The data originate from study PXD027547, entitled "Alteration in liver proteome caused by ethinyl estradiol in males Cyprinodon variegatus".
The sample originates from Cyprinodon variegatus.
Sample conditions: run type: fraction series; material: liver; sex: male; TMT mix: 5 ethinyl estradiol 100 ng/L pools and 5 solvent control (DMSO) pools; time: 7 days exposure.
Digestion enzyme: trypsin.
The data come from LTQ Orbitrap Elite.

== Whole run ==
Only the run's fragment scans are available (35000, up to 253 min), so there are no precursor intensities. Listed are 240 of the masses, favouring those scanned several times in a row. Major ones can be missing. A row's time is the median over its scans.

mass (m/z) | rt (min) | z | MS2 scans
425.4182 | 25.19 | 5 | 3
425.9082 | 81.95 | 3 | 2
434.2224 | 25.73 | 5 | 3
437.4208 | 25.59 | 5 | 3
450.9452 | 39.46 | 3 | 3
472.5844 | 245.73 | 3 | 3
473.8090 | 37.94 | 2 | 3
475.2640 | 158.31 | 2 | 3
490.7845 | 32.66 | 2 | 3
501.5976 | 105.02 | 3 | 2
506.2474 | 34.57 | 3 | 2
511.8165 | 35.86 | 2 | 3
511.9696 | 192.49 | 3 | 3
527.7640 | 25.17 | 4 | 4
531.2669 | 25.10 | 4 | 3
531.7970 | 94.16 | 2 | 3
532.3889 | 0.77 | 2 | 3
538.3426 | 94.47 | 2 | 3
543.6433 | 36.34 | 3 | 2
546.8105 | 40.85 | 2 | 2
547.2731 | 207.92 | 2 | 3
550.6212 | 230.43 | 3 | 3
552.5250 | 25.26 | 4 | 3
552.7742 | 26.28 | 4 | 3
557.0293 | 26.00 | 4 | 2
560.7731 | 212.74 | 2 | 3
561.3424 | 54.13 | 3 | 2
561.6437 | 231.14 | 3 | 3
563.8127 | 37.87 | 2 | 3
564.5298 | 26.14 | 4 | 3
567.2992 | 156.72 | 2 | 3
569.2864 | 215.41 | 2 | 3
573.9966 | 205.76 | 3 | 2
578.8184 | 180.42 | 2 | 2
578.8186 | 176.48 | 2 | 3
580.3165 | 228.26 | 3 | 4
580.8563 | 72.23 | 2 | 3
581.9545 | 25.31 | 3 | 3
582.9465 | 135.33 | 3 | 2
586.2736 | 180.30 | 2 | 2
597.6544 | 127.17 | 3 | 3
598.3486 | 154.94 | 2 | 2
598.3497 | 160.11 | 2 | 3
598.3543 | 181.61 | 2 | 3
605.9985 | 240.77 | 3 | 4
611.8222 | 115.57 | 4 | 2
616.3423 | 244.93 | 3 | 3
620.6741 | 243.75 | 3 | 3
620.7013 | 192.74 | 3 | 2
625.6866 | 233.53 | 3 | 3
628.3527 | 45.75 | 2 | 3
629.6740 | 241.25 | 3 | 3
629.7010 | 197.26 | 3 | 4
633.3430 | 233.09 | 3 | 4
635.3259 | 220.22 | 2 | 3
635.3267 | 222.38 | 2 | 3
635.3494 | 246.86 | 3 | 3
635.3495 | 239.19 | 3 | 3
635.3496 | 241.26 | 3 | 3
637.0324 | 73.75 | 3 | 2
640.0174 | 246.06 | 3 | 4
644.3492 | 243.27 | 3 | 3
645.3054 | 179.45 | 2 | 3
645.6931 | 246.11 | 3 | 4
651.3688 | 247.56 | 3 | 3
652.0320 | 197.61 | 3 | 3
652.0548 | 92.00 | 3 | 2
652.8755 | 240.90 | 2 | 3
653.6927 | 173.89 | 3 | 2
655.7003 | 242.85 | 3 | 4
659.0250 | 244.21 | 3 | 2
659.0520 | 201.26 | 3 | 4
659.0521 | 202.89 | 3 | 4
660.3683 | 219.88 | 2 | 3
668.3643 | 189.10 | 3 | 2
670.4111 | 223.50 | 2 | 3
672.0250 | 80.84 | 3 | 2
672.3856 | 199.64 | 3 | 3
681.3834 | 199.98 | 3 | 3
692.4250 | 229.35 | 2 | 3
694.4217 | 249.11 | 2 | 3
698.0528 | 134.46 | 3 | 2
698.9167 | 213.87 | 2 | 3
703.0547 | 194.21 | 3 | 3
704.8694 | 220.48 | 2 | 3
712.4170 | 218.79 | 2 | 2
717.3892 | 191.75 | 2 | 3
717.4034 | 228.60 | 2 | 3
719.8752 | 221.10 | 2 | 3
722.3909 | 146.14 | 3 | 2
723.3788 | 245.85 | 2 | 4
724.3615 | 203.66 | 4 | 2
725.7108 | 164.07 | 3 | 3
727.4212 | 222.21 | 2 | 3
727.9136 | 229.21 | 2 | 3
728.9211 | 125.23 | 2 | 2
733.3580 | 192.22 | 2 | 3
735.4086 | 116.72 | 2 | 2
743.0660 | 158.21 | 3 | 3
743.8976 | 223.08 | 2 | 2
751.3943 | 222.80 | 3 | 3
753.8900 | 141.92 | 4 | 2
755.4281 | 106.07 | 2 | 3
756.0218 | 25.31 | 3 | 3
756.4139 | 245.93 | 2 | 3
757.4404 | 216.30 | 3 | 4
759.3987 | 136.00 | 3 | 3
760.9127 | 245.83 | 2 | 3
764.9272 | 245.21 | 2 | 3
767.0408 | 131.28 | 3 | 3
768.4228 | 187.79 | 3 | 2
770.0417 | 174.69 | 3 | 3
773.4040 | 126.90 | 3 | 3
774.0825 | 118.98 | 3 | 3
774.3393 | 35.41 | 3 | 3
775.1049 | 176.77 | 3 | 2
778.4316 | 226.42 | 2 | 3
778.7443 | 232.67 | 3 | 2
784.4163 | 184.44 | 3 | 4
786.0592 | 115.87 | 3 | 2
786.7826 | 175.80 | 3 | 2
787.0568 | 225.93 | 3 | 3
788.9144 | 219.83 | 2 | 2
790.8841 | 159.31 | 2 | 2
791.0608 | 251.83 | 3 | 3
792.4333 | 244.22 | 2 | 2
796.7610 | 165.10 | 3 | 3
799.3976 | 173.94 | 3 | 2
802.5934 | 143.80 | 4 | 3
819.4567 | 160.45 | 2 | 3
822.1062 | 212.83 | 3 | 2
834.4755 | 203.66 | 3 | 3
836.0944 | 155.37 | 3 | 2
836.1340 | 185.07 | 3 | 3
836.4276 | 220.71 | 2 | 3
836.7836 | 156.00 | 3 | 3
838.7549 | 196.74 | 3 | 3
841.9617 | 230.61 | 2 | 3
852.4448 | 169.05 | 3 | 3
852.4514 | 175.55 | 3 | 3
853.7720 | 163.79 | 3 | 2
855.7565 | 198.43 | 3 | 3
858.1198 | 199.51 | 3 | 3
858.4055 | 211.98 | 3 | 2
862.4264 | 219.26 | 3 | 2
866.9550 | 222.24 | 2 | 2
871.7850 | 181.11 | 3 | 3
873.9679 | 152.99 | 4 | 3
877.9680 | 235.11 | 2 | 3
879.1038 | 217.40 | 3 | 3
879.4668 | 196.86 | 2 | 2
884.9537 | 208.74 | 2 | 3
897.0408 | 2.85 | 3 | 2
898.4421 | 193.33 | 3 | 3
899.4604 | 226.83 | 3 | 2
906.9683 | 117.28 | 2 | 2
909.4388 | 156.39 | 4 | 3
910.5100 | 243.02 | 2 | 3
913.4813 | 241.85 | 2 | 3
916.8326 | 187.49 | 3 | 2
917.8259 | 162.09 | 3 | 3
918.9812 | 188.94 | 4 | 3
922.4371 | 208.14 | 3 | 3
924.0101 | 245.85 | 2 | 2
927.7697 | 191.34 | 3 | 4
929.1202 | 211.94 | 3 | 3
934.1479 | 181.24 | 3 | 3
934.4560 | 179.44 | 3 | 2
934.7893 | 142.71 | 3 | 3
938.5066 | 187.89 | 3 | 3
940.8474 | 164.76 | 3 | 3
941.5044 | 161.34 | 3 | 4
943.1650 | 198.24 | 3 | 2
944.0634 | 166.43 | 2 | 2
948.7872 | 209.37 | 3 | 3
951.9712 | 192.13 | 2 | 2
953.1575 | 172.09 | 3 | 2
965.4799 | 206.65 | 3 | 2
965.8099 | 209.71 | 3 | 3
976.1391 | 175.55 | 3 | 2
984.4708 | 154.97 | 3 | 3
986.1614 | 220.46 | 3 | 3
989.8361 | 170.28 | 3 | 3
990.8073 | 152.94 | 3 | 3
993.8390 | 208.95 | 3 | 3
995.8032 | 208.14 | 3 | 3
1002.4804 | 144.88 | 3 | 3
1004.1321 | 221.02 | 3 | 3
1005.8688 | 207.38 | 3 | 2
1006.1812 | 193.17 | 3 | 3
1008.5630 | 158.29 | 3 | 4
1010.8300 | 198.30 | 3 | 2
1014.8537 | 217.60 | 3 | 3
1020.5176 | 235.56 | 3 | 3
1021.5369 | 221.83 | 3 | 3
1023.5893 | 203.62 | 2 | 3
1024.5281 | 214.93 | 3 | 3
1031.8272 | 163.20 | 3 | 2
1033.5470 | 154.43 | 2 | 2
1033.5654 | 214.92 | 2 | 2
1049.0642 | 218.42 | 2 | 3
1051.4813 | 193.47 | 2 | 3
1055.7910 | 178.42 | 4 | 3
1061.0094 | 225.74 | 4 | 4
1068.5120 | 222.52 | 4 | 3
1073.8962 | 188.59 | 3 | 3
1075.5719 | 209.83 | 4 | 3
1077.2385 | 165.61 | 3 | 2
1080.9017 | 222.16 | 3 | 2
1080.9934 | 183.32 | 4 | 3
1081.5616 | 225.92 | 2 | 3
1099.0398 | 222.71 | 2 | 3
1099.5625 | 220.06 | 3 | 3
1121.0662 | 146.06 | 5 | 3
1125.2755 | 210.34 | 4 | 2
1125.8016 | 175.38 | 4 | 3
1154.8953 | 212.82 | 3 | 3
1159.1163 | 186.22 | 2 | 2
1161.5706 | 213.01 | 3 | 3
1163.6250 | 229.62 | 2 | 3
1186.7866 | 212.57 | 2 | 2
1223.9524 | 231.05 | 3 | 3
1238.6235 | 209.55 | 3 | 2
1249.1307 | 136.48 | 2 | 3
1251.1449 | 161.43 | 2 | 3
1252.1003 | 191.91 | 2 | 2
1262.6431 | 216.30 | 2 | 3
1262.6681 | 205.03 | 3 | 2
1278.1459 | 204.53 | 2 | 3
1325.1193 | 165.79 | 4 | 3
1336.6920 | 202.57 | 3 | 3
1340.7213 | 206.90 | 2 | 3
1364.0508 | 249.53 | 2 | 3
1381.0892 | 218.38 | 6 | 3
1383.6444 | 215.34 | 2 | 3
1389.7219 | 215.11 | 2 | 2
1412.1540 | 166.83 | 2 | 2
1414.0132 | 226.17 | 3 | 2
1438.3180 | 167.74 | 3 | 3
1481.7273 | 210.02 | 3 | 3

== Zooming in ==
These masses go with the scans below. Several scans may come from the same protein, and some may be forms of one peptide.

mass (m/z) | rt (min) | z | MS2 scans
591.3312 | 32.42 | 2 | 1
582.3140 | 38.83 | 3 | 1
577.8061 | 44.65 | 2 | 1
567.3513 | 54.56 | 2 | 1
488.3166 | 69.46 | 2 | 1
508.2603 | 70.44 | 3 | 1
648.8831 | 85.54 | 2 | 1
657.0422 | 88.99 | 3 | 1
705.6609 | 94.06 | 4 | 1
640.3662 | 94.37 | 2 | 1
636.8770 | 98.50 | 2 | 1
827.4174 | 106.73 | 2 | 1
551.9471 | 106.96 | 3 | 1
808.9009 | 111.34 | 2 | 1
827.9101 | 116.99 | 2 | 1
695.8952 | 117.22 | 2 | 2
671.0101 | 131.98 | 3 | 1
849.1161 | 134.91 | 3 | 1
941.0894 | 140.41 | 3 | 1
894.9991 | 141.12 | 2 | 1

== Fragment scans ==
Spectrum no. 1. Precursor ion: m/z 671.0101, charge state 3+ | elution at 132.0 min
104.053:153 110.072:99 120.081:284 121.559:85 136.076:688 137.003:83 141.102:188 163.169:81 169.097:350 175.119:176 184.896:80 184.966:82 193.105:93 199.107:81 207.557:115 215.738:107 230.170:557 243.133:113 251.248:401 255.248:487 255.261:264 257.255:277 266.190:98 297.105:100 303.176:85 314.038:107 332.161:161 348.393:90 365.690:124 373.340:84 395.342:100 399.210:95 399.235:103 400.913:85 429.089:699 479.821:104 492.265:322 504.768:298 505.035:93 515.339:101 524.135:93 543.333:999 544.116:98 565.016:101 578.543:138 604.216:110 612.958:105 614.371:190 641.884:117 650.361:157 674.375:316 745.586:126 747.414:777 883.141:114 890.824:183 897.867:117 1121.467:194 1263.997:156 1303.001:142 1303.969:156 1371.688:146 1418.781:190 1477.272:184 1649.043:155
Call: (tmt)-LAEMPADSGYPAYLGAR - moderate, 80%
Peak identities:
mz,ion
175.12,y1 +R
303.18,y3 +GA
650.36,y6 +AYL
747.41,y7 +P
543.33,b3 +(tmt)-LAE
674.38,b4 +M
399.24,y4-NH3
515.34,a3
332.16,internal YPA
104.05,imm. M
136.08,imm. Y
230.17,cleaved tag

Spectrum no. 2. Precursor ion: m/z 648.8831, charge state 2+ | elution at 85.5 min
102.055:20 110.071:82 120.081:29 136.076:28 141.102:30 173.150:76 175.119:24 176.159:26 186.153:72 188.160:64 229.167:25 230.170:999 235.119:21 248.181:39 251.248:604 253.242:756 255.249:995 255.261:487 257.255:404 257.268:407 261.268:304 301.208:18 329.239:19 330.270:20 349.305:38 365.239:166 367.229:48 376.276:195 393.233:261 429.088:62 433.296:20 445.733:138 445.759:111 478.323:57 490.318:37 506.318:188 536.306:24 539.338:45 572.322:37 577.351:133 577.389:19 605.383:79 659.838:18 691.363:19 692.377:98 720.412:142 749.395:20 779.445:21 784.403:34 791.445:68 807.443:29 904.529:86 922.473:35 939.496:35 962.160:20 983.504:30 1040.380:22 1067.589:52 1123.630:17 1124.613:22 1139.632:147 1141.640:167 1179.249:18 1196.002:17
Call: (tmt)-YLVDSNK(tmt) - very strong, 99%
Peak identities:
mz,ion
376.28,y1 +K(tmt)
490.32,y2 +N
577.35,y3 +S
692.38,y4 +D
791.45,y5 +V
904.53,y6 +L
393.23,b1 +(tmt)-Y
506.32,b2 +L
605.38,b3 +V
720.41,b4 +D
807.44,b5 +S
365.24,a1
478.32,a2
577.39,a3
779.45,a5
136.08,imm. Y
230.17,cleaved tag

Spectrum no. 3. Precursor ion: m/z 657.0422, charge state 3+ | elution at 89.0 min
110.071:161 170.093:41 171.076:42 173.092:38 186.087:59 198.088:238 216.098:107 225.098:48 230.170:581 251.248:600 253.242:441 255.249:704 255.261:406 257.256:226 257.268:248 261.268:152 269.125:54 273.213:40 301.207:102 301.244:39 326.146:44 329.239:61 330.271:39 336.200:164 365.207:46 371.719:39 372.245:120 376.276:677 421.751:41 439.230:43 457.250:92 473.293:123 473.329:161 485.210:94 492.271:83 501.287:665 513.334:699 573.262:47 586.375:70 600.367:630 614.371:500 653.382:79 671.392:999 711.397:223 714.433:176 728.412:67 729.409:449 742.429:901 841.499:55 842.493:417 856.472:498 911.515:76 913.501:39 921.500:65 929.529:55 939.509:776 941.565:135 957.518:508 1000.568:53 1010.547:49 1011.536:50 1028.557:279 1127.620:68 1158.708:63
Call: (tmt)-AAELGANTAVIESHK(tmt) - very strong, 99%
Peak identities:
mz,ion
376.28,y1 +K(tmt)
513.33,y2 +H
600.37,y3 +S
729.41,y4 +E
365.21,y4²⁺
842.49,y5 +I
421.75,y5²⁺
941.57,y6 +V
301.21,b1 +(tmt)-A
372.25,b2 +A
501.29,b3 +E
614.37,b4 +L
671.39,b5 +G
742.43,b6 +A
856.47,b7 +N
957.52,b8 +T
1028.56,b9 +A
1127.62,b10 +V
711.40,y4-H2O
653.38,b5-H2O
939.51,b8-H2O
1010.55,b9-H2O
1011.54,b9-NH3
273.21,a1
473.29,a3
586.38,a4
714.43,a6
929.53,a8
1000.57,a9
173.09,internal TA
186.09,internal AN
198.09,internal NT-H2O
216.10,internal NT
225.10,internal SH
110.07,imm. H
230.17,cleaved tag

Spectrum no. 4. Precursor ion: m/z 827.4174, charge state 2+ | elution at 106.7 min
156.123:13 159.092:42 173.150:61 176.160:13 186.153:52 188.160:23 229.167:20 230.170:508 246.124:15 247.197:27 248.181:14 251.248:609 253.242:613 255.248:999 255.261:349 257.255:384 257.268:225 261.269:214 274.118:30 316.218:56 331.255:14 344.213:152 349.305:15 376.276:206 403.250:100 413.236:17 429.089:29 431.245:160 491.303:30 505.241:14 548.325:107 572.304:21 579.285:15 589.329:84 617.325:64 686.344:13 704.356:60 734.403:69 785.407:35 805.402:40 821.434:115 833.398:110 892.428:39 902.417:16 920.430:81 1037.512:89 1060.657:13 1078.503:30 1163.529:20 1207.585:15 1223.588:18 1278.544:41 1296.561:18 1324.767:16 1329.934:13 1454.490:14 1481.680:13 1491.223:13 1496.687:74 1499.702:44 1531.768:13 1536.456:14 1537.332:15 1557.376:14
Call: (tmt)-NSWSESWGDK(tmt) - very strong, 99%
Peak identities:
mz,ion
376.28,y1 +K(tmt)
491.30,y2 +D
548.33,y3 +G
734.40,y4 +W
821.43,y5 +S
1037.51,y7 +SE
1223.59,y8 +W
344.21,b1 +(tmt)-N
431.25,b2 +S
617.33,b3 +W
704.36,b4 +S
833.40,b5 +E
920.43,b6 +S
1163.53,b8 +WG
413.24,b2-H2O
686.34,b4-H2O
902.42,b6-H2O
316.22,a1
403.25,a2
589.33,a3
805.40,a5
159.09,imm. W
230.17,cleaved tag

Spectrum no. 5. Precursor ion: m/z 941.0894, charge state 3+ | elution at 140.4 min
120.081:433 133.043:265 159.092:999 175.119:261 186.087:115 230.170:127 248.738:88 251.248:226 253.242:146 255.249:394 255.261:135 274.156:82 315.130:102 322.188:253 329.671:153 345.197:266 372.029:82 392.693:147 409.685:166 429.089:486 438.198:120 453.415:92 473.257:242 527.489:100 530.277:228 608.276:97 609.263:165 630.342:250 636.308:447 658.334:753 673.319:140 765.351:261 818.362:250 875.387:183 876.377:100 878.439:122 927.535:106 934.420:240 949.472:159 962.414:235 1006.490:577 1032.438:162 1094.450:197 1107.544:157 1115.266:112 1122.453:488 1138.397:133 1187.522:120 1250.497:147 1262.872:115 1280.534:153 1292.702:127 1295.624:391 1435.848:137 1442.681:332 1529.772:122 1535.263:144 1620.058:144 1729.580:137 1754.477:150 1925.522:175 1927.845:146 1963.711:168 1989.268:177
Call: (tmt)-DQGQC(cam)GSC(cam)WAFSTTGALEGQEFR - very strong, 99%
Peak identities:
mz,ion
175.12,y1 +R
322.19,y2 +F
636.31,y5 +GQE
765.35,y6 +E
878.44,y7 +L
949.47,y8 +A
1006.49,y9 +G
1107.54,y10 +T
1295.62,y12 +ST
1442.68,y13 +F
345.20,b1 +(tmt)-D
473.26,b2 +Q
530.28,b3 +G
658.33,b4 +Q
818.36,b5 +C(cam)
875.39,b6 +G
962.41,b7 +S
1122.45,b8 +C(cam)
630.34,a4
934.42,a7
1094.45,a8
186.09,internal QG
315.13,internal EGQ
120.08,imm. F
133.04,imm. C(cam)
159.09,imm. W
230.17,cleaved tag

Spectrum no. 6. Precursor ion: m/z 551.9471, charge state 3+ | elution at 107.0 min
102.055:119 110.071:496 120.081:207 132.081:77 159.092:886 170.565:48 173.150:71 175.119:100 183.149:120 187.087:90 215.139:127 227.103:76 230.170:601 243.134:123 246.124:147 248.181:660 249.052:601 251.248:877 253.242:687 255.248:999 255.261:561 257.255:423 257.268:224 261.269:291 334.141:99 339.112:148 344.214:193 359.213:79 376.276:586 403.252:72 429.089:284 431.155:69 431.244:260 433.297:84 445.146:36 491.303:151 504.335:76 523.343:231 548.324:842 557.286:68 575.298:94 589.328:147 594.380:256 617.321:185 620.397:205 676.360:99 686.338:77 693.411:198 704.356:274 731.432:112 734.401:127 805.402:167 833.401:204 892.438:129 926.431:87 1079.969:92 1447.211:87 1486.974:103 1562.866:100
The same neutral mass as scan 4, in a different charge state and at about the same time. Recurring here: scan 4's b2, b3, b4, b5, y1, y2, y3 and y4.
Call: (tmt)-NSWSESWGDK(tmt) - very strong, 99%
Peak identities:
mz,ion
376.28,y1 +K(tmt)
491.30,y2 +D
548.32,y3 +G
734.40,y4 +W
344.21,b1 +(tmt)-N
431.24,b2 +S
617.32,b3 +W
704.36,b4 +S
833.40,b5 +E
686.34,b4-H2O
403.25,a2
589.33,a3
676.36,a4
805.40,a5
102.06,imm. E
159.09,imm. W
230.17,cleaved tag

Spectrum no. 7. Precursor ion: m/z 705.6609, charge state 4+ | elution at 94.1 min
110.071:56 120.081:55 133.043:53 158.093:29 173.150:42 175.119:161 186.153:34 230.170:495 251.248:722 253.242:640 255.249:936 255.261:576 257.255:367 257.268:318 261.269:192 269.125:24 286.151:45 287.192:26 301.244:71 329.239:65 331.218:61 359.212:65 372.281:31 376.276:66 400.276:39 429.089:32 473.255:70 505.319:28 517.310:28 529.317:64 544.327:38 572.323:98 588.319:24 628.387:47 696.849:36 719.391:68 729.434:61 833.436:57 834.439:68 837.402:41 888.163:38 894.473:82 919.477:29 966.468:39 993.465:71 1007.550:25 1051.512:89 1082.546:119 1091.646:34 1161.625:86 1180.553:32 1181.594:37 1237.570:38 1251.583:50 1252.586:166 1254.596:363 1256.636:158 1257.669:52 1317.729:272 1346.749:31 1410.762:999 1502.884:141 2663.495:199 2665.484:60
Call: (tmt)-GLEVTISTK(tmt)DPEK(tmt)NDEK(tmt) - strong, 90%
Peak identities:
mz,ion
376.28,y1 +K(tmt)
505.32,y2 +E
1091.65,y5 +K(tmt)ND
287.19,b1 +(tmt)-G
400.28,b2 +L
529.32,b3 +E
628.39,b4 +V
729.43,b5 +T
1502.88,b10
372.28,a2
230.17,cleaved tag
Likely co-fragmented peptide: (tmt)-ENVFNC(cam)IQR (2+, m/z 704.86): y1 175.12, b2 473.26, b3 572.32, b4 719.39, b5 833.44, y6 837.40, b6 993.47

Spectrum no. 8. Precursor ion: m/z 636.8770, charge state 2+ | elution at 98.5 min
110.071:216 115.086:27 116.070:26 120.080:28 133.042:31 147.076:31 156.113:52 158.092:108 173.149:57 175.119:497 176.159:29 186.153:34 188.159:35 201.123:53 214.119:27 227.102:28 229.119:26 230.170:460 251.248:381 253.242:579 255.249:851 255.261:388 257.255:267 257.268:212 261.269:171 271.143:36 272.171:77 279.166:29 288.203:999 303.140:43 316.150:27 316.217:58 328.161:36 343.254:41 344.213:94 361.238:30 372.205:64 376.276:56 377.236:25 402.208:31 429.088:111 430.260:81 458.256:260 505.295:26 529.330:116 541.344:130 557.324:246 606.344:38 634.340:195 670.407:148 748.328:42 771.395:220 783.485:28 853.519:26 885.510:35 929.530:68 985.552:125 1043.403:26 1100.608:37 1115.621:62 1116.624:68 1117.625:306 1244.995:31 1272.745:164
Call: (tmt)-NNVILSDIR - very strong, 99%
Peak identities:
mz,ion
175.12,y1 +R
288.20,y2 +I
344.21,b1 +(tmt)-N
458.26,b2 +N
557.32,b3 +V
670.41,b4 +I
783.49,b5 +L
985.55,b7 +SD
158.09,y1-NH3
316.22,a1
430.26,a2
529.33,a3
1272.75,parent
316.15,internal LSD
230.17,cleaved tag

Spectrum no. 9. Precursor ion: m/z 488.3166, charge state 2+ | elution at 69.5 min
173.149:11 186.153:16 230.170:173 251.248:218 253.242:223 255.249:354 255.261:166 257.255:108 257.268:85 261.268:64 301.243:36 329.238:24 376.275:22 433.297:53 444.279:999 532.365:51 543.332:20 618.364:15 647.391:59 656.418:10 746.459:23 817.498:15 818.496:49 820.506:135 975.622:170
Call: none found

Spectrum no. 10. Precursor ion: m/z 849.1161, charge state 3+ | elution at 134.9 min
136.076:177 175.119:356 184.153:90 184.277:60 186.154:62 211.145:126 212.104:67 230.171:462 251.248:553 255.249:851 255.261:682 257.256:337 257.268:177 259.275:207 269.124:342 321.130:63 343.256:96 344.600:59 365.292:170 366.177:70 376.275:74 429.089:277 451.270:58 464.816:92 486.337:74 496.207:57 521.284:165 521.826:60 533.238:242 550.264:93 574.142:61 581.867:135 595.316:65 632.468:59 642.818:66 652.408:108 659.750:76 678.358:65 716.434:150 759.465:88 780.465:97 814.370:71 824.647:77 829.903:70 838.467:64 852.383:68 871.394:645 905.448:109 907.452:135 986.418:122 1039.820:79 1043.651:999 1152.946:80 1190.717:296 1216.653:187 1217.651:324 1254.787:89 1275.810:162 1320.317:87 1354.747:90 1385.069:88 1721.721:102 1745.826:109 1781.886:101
Call: (tmt)-LLK(tmt)DDFLQQN(deam)GYTPYDR - strong, 90%
Peak identities:
mz,ion
175.12,y1 +R
550.26,y4 +PYD
814.37,y6 +YT
871.39,y7 +G
986.42,y8 +N(deam)
343.26,b1 +(tmt)-L
464.82,b4²⁺ +LK(tmt)D
1043.65,b5 +D
1190.72,b6 +F
652.41,b7²⁺ +L
716.43,b8²⁺ +Q
780.47,b9²⁺ +Q
533.24,y4-NH3
136.08,imm. Y
230.17,cleaved tag

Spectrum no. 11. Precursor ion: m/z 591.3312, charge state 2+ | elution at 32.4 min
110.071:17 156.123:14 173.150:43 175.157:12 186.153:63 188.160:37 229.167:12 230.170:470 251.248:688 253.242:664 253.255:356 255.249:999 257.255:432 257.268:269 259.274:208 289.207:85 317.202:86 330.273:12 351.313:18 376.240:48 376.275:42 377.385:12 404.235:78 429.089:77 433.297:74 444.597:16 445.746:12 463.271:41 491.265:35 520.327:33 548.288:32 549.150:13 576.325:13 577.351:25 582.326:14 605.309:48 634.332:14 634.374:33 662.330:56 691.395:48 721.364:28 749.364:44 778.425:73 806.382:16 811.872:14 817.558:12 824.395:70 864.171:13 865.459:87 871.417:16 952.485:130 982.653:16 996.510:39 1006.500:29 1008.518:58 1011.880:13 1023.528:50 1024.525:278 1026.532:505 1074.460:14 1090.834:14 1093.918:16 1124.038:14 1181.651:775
Call: (tmt)-SSSGGGSGK(tmt) - strong, 90%
Peak identities:
mz,ion
376.28,y1 +K(tmt)
433.30,y2 +G
520.33,y3 +S
577.35,y4 +G
634.37,y5 +G
691.40,y6 +G
778.43,y7 +S
865.46,y8 +S
317.20,b1 +(tmt)-S
404.24,b2 +S
491.27,b3 +S
548.29,b4 +G
605.31,b5 +G
662.33,b6 +G
749.36,b7 +S
806.38,b8 +G
289.21,a1
376.24,a2
463.27,a3
634.33,a6
721.36,a7
582.33,parent-H2O²⁺
1181.65,parent
230.17,cleaved tag

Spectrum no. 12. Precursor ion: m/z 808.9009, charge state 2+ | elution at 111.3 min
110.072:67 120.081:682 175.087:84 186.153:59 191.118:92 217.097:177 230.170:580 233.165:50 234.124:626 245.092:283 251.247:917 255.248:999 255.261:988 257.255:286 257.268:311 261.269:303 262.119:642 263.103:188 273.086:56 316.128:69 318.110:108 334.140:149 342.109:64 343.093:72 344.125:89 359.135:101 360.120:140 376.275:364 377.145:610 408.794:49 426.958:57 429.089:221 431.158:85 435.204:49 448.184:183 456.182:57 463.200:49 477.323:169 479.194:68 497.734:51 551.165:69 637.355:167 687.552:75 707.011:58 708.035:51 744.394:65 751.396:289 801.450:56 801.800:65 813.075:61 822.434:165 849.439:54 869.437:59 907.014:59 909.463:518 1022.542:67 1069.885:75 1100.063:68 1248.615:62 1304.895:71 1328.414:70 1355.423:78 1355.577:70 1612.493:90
Call: NFDAFISANC(cam)TK(tmt) - very strong, 99%
Peak identities:
mz,ion
376.28,y1 +K(tmt)
477.32,y2 +T
637.36,y3 +C(cam)
751.40,y4 +N
822.43,y5 +A
909.46,y6 +S
1022.54,y7 +I
262.12,b2 +NF
377.15,b3 +D
448.18,b4 +A
245.09,b2-NH3
359.14,b3-H2O
360.12,b3-NH3
431.16,b4-NH3
234.12,a2
263.10,internal FD
334.14,internal FDA
120.08,imm. F
230.17,cleaved tag

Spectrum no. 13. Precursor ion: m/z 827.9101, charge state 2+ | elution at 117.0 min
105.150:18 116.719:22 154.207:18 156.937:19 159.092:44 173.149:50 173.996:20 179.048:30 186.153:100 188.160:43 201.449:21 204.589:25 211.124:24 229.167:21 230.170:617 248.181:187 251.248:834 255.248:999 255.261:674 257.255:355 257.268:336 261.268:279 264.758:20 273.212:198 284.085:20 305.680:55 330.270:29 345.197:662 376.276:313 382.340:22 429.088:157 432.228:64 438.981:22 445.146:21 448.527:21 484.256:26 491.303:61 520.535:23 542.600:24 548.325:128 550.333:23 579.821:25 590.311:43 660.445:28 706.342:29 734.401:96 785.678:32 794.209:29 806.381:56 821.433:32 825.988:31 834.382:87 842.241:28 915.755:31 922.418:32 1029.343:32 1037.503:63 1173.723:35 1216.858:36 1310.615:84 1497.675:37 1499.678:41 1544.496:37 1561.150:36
Compared with scan 4, this peptide measures about 0.99 Da heavier. Shared peaks include that scan's y1, y2, y3, y4, y5 and y7. Moved by the same mass: scan 4's b1 to 345.20, b2 to 432.23, b5 to 834.38.
Call: (tmt)-N(deam)SWSESWGDK(tmt) - very strong, 99%
Peak identities:
mz,ion
376.28,y1 +K(tmt)
491.30,y2 +D
548.33,y3 +G
734.40,y4 +W
821.43,y5 +S
1037.50,y7 +SE
1310.62,y9 +SW
345.20,b1 +(tmt)-N(deam)
432.23,b2 +S
834.38,b5 +WSE
590.31,a3
159.09,imm. W
230.17,cleaved tag

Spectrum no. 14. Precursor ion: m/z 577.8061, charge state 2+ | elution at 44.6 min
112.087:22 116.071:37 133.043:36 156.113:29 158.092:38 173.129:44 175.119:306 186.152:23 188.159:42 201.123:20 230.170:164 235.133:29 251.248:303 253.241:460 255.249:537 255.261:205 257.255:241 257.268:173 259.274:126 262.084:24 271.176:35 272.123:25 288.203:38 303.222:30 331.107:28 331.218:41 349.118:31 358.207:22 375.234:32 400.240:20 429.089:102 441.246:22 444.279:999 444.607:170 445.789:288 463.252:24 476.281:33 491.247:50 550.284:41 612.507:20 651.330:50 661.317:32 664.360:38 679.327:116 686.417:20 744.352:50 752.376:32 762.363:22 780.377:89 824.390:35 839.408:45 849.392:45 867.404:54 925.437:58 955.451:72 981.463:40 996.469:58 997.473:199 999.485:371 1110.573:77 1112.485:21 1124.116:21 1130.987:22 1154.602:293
Call: (tmt)-TC(cam)STTSLR - very strong, 99%
Peak identities:
mz,ion
175.12,y1 +R
288.20,y2 +L
375.23,y3 +S
476.28,y4 +T
664.36,y6 +ST
824.39,y7 +C(cam)
331.22,b1 +(tmt)-T
491.25,b2 +C(cam)
679.33,b4 +ST
780.38,b5 +T
867.40,b6 +S
158.09,y1-NH3
271.18,y2-NH3
358.21,y3-NH3
661.32,b4-H2O
762.36,b5-H2O
849.39,b6-H2O
303.22,a1
463.25,a2
550.28,a3
651.33,a4
752.38,a5
839.41,a6
1154.60,parent
112.09,imm. R-NH3
133.04,imm. C(cam)
230.17,cleaved tag

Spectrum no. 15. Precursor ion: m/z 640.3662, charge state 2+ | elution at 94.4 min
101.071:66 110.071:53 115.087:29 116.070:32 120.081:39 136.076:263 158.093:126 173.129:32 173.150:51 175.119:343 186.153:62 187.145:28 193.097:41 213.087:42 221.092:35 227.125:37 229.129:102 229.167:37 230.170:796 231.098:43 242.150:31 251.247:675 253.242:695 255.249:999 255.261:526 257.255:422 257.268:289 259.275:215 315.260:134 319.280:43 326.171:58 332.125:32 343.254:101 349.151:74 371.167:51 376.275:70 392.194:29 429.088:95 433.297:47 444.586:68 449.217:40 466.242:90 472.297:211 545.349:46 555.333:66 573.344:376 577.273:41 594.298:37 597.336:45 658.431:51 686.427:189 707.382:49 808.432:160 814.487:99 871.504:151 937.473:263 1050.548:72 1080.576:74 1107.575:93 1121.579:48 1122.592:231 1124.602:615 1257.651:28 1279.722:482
Call: (tmt)-IETIQGYAR - very strong, 99%
Peak identities:
mz,ion
175.12,y1 +R
466.24,y4 +GYA
594.30,y5 +Q
707.38,y6 +I
808.43,y7 +T
937.47,y8 +E
343.25,b1 +(tmt)-I
472.30,b2 +E
573.34,b3 +T
686.43,b4 +I
814.49,b5 +Q
871.50,b6 +G
158.09,y1-NH3
229.13,y2-NH3
392.19,y3-NH3
449.22,y4-NH3
577.27,y5-NH3
555.33,b3-H2O
315.26,a1
545.35,a3
658.43,a4
1279.72,parent
349.15,internal QGY
101.07,imm. Q
136.08,imm. Y
230.17,cleaved tag

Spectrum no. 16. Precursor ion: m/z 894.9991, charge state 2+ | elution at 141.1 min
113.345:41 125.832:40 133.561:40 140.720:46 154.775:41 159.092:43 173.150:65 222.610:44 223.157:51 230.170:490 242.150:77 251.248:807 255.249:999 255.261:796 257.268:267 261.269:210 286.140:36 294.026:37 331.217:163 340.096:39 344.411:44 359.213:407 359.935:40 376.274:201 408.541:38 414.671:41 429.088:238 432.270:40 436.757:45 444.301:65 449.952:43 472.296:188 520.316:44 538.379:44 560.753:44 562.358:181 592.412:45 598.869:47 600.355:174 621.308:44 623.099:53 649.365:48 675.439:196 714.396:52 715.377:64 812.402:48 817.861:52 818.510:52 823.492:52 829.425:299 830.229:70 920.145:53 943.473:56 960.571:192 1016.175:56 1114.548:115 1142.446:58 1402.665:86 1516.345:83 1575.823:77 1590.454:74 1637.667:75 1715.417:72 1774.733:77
Call: (tmt)-ELQNN(deam)GIDLWK(tmt) - strong, 95%
Peak identities:
mz,ion
376.27,y1 +K(tmt)
562.36,y2 +W
675.44,y3 +L
960.57,y6 +GID
359.21,b1 +(tmt)-E
472.30,b2 +L
600.36,b3 +Q
714.40,b4 +N
829.43,b5 +N(deam)
1114.55,b8 +GID
812.40,b5-NH3
331.22,a1
444.30,a2
286.14,internal N(deam)GI
159.09,imm. W
230.17,cleaved tag

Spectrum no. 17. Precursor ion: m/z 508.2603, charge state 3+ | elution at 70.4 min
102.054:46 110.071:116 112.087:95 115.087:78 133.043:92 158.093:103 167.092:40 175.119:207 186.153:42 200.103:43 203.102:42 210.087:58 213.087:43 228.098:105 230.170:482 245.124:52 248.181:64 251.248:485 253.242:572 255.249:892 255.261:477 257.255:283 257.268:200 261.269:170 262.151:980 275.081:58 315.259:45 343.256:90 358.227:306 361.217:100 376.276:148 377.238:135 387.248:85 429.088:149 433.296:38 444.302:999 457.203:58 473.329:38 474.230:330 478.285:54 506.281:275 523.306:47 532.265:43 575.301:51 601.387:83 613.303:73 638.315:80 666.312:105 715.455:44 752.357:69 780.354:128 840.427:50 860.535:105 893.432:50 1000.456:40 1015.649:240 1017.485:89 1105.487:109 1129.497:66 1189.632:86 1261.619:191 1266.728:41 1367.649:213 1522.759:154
Call: (tmt)-FEC(cam)NLRPDSR - very strong, 99%
Peak identities:
mz,ion
175.12,y1 +R
262.15,y2 +S
474.23,y4 +PD
1017.49,y8
377.24,b1 +(tmt)-F
506.28,b2 +E
666.31,b3 +C(cam)
780.35,b4 +N
893.43,b5 +L
1261.62,b8 +RPD
158.09,y1-NH3
245.12,y2-NH3
457.20,y4-NH3
613.30,y5-NH3
840.43,y7-NH3
1000.46,y8-NH3
1129.50,y9-NH3
478.29,a2
638.32,a3
752.36,a4
1522.76,parent
102.05,imm. E
112.09,imm. R-NH3
133.04,imm. C(cam)
230.17,cleaved tag

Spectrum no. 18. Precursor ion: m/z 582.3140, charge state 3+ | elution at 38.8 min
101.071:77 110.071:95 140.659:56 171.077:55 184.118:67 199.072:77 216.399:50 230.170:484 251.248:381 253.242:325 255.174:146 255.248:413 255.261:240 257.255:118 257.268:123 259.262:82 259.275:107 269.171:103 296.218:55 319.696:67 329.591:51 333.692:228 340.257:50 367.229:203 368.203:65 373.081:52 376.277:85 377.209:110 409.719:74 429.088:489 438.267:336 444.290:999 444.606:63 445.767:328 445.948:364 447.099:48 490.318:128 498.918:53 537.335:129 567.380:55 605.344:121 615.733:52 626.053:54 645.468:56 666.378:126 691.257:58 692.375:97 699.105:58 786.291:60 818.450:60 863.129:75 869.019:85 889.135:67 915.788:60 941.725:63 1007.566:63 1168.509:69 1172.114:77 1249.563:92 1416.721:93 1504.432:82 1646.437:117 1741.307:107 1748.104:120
Call: (tmt)-HAVESTAQSDNK(tmt) - very strong, 99%
Peak identities:
mz,ion
376.28,y1 +K(tmt)
490.32,y2 +N
605.34,y3 +D
692.38,y4 +S
367.23,b1 +(tmt)-H
184.12,b1²⁺
438.27,b2 +A
537.34,b3 +V
269.17,b3²⁺
666.38,b4 +E
333.69,b4²⁺
377.21,b5²⁺ +S
368.20,b5-H2O²⁺
101.07,imm. Q
110.07,imm. H
230.17,cleaved tag

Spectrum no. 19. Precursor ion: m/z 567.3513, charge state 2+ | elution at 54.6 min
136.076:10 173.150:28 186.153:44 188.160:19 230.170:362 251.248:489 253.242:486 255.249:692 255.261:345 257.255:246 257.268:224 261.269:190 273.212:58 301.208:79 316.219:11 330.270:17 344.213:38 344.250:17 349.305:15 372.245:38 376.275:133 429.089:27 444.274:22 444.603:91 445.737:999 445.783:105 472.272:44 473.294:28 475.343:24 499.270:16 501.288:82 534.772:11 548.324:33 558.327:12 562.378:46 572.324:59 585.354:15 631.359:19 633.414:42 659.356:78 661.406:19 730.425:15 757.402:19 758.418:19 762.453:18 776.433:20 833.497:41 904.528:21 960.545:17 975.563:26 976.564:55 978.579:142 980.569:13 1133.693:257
Call: (tmt)-AAEASVK(tmt) - strong, 90%
Peak identities:
mz,ion
376.28,y1 +K(tmt)
475.34,y2 +V
562.38,y3 +S
633.41,y4 +A
762.45,y5 +E
833.50,y6 +A
301.21,b1 +(tmt)-A
372.25,b2 +A
501.29,b3 +E
572.32,b4 +A
659.36,b5 +S
758.42,b6 +V
273.21,a1
344.25,a2
473.29,a3
631.36,a5
730.43,a6
1133.69,parent
230.17,cleaved tag

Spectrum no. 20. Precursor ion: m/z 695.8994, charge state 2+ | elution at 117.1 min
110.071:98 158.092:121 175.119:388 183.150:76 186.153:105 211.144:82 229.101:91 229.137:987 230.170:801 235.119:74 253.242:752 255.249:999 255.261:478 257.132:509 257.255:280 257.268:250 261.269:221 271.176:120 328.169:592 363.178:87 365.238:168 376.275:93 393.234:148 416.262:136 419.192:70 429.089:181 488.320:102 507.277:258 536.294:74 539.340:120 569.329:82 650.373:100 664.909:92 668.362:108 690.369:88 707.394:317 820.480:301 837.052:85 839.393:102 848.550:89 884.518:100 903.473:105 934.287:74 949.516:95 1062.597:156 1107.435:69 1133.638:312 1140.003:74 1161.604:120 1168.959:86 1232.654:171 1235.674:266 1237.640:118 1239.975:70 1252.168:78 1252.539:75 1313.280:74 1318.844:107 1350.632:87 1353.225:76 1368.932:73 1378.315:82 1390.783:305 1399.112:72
Call: (tmt)-YNPIGESILR - strong, 90%
Peak identities:
mz,ion
175.12,y1 +R
488.32,y4 +SIL
884.52,y8
393.23,b1 +(tmt)-Y
507.28,b2 +N
903.47,b6
158.09,y1-NH3
271.18,y2-NH3
365.24,a1
1390.78,parent
230.17,cleaved tag

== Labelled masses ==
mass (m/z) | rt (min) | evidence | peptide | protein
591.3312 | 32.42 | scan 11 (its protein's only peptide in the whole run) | (tmt)-SSSGGGSGK(tmt) | Prefoldin subunit 2 (A0A3Q2E7N6) (rests on one peptide)
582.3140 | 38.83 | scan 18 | (tmt)-HAVESTAQSDNK(tmt) | H(+)-transporting two-sector ATPase (A0A3Q2EC50)
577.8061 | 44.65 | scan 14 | (tmt)-TC(cam)STTSLR | Heterochromatin protein 1-binding protein 3 (A0A3Q2GM78)
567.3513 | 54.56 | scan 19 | (tmt)-AAEASVK(tmt) | ATP synthase F1 subunit epsilon (A0A3Q2G902)
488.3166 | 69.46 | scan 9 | unknown | -
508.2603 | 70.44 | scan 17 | (tmt)-FEC(cam)NLRPDSR | L-threonine 3-dehydrogenase, mitochondrial (A0A3Q2DTY4)
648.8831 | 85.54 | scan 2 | (tmt)-YLVDSNK(tmt) | Heterochromatin protein 1-binding protein 3 (A0A3Q2GM78)
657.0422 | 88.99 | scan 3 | (tmt)-AAELGANTAVIESHK(tmt) | Glutathione reductase (A0A3Q2DLQ3)
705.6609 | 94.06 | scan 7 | (tmt)-GLEVTISTK(tmt)DPEK(tmt)NDEK(tmt) | Glutathione reductase (A0A3Q2DLQ3)
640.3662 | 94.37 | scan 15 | (tmt)-IETIQGYAR | Glutathione reductase (A0A3Q2DLQ3)
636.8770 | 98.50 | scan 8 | (tmt)-NNVILSDIR | L-threonine 3-dehydrogenase, mitochondrial (A0A3Q2DTY4)
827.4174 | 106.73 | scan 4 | (tmt)-NSWSESWGDK(tmt) | Zgc:174153 (A0A3Q2E593)
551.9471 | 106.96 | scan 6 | (tmt)-NSWSESWGDK(tmt) | Zgc:174153 (A0A3Q2E593)
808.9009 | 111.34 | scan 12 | NFDAFISANC(cam)TK(tmt) | Glutathione reductase (A0A3Q2DLQ3)
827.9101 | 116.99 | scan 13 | (tmt)-N(deam)SWSESWGDK(tmt) | Zgc:174153 (A0A3Q2E593)
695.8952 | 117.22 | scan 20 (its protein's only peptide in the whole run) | (tmt)-YNPIGESILR | AMP deaminase (A0A3Q2DQ73) (rests on one peptide)
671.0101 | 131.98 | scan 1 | (tmt)-LAEMPADSGYPAYLGAR (uncertain) | H(+)-transporting two-sector ATPase (A0A3Q2EC50), if the peptide is right
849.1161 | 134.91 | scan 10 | (tmt)-LLK(tmt)DDFLQQN(deam)GYTPYDR | H(+)-transporting two-sector ATPase (A0A3Q2EC50)
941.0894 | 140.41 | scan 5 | (tmt)-DQGQC(cam)GSC(cam)WAFSTTGALEGQEFR | Zgc:174153 (A0A3Q2E593)
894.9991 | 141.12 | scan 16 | (tmt)-ELQNN(deam)GIDLWK(tmt) | Glutathione reductase (A0A3Q2DLQ3)

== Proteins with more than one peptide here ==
- Scans 2 and 14: 2 peptides of Heterochromatin protein 1-binding protein 3 (A0A3Q2GM78). These scans cover residues 330-337 and 339-345 of its 628 residues.
- Scans 3, 7, 12, 15 and 16: 5 peptides of Glutathione reductase (A0A3Q2DLQ3). These scans cover residues 49-63, 133-141, 235-257 and 270-286 of its 489 residues.
- Scans 4, 5, 6 and 13: 2 peptides of Zgc:174153 (A0A3Q2E593). These scans cover residues 132-154 and 303-312 of its 336 residues.
- Scans 8 and 17: 2 peptides of L-threonine 3-dehydrogenase, mitochondrial (A0A3Q2DTY4). These scans cover residues 83-91 and 254-263 of its 374 residues.
- Scans 10 and 18: 2 peptides of H(+)-transporting two-sector ATPase (A0A3Q2EC50). These scans cover residues 514-530 and 553-564 of its 617 residues. Scan 1 may belong here too.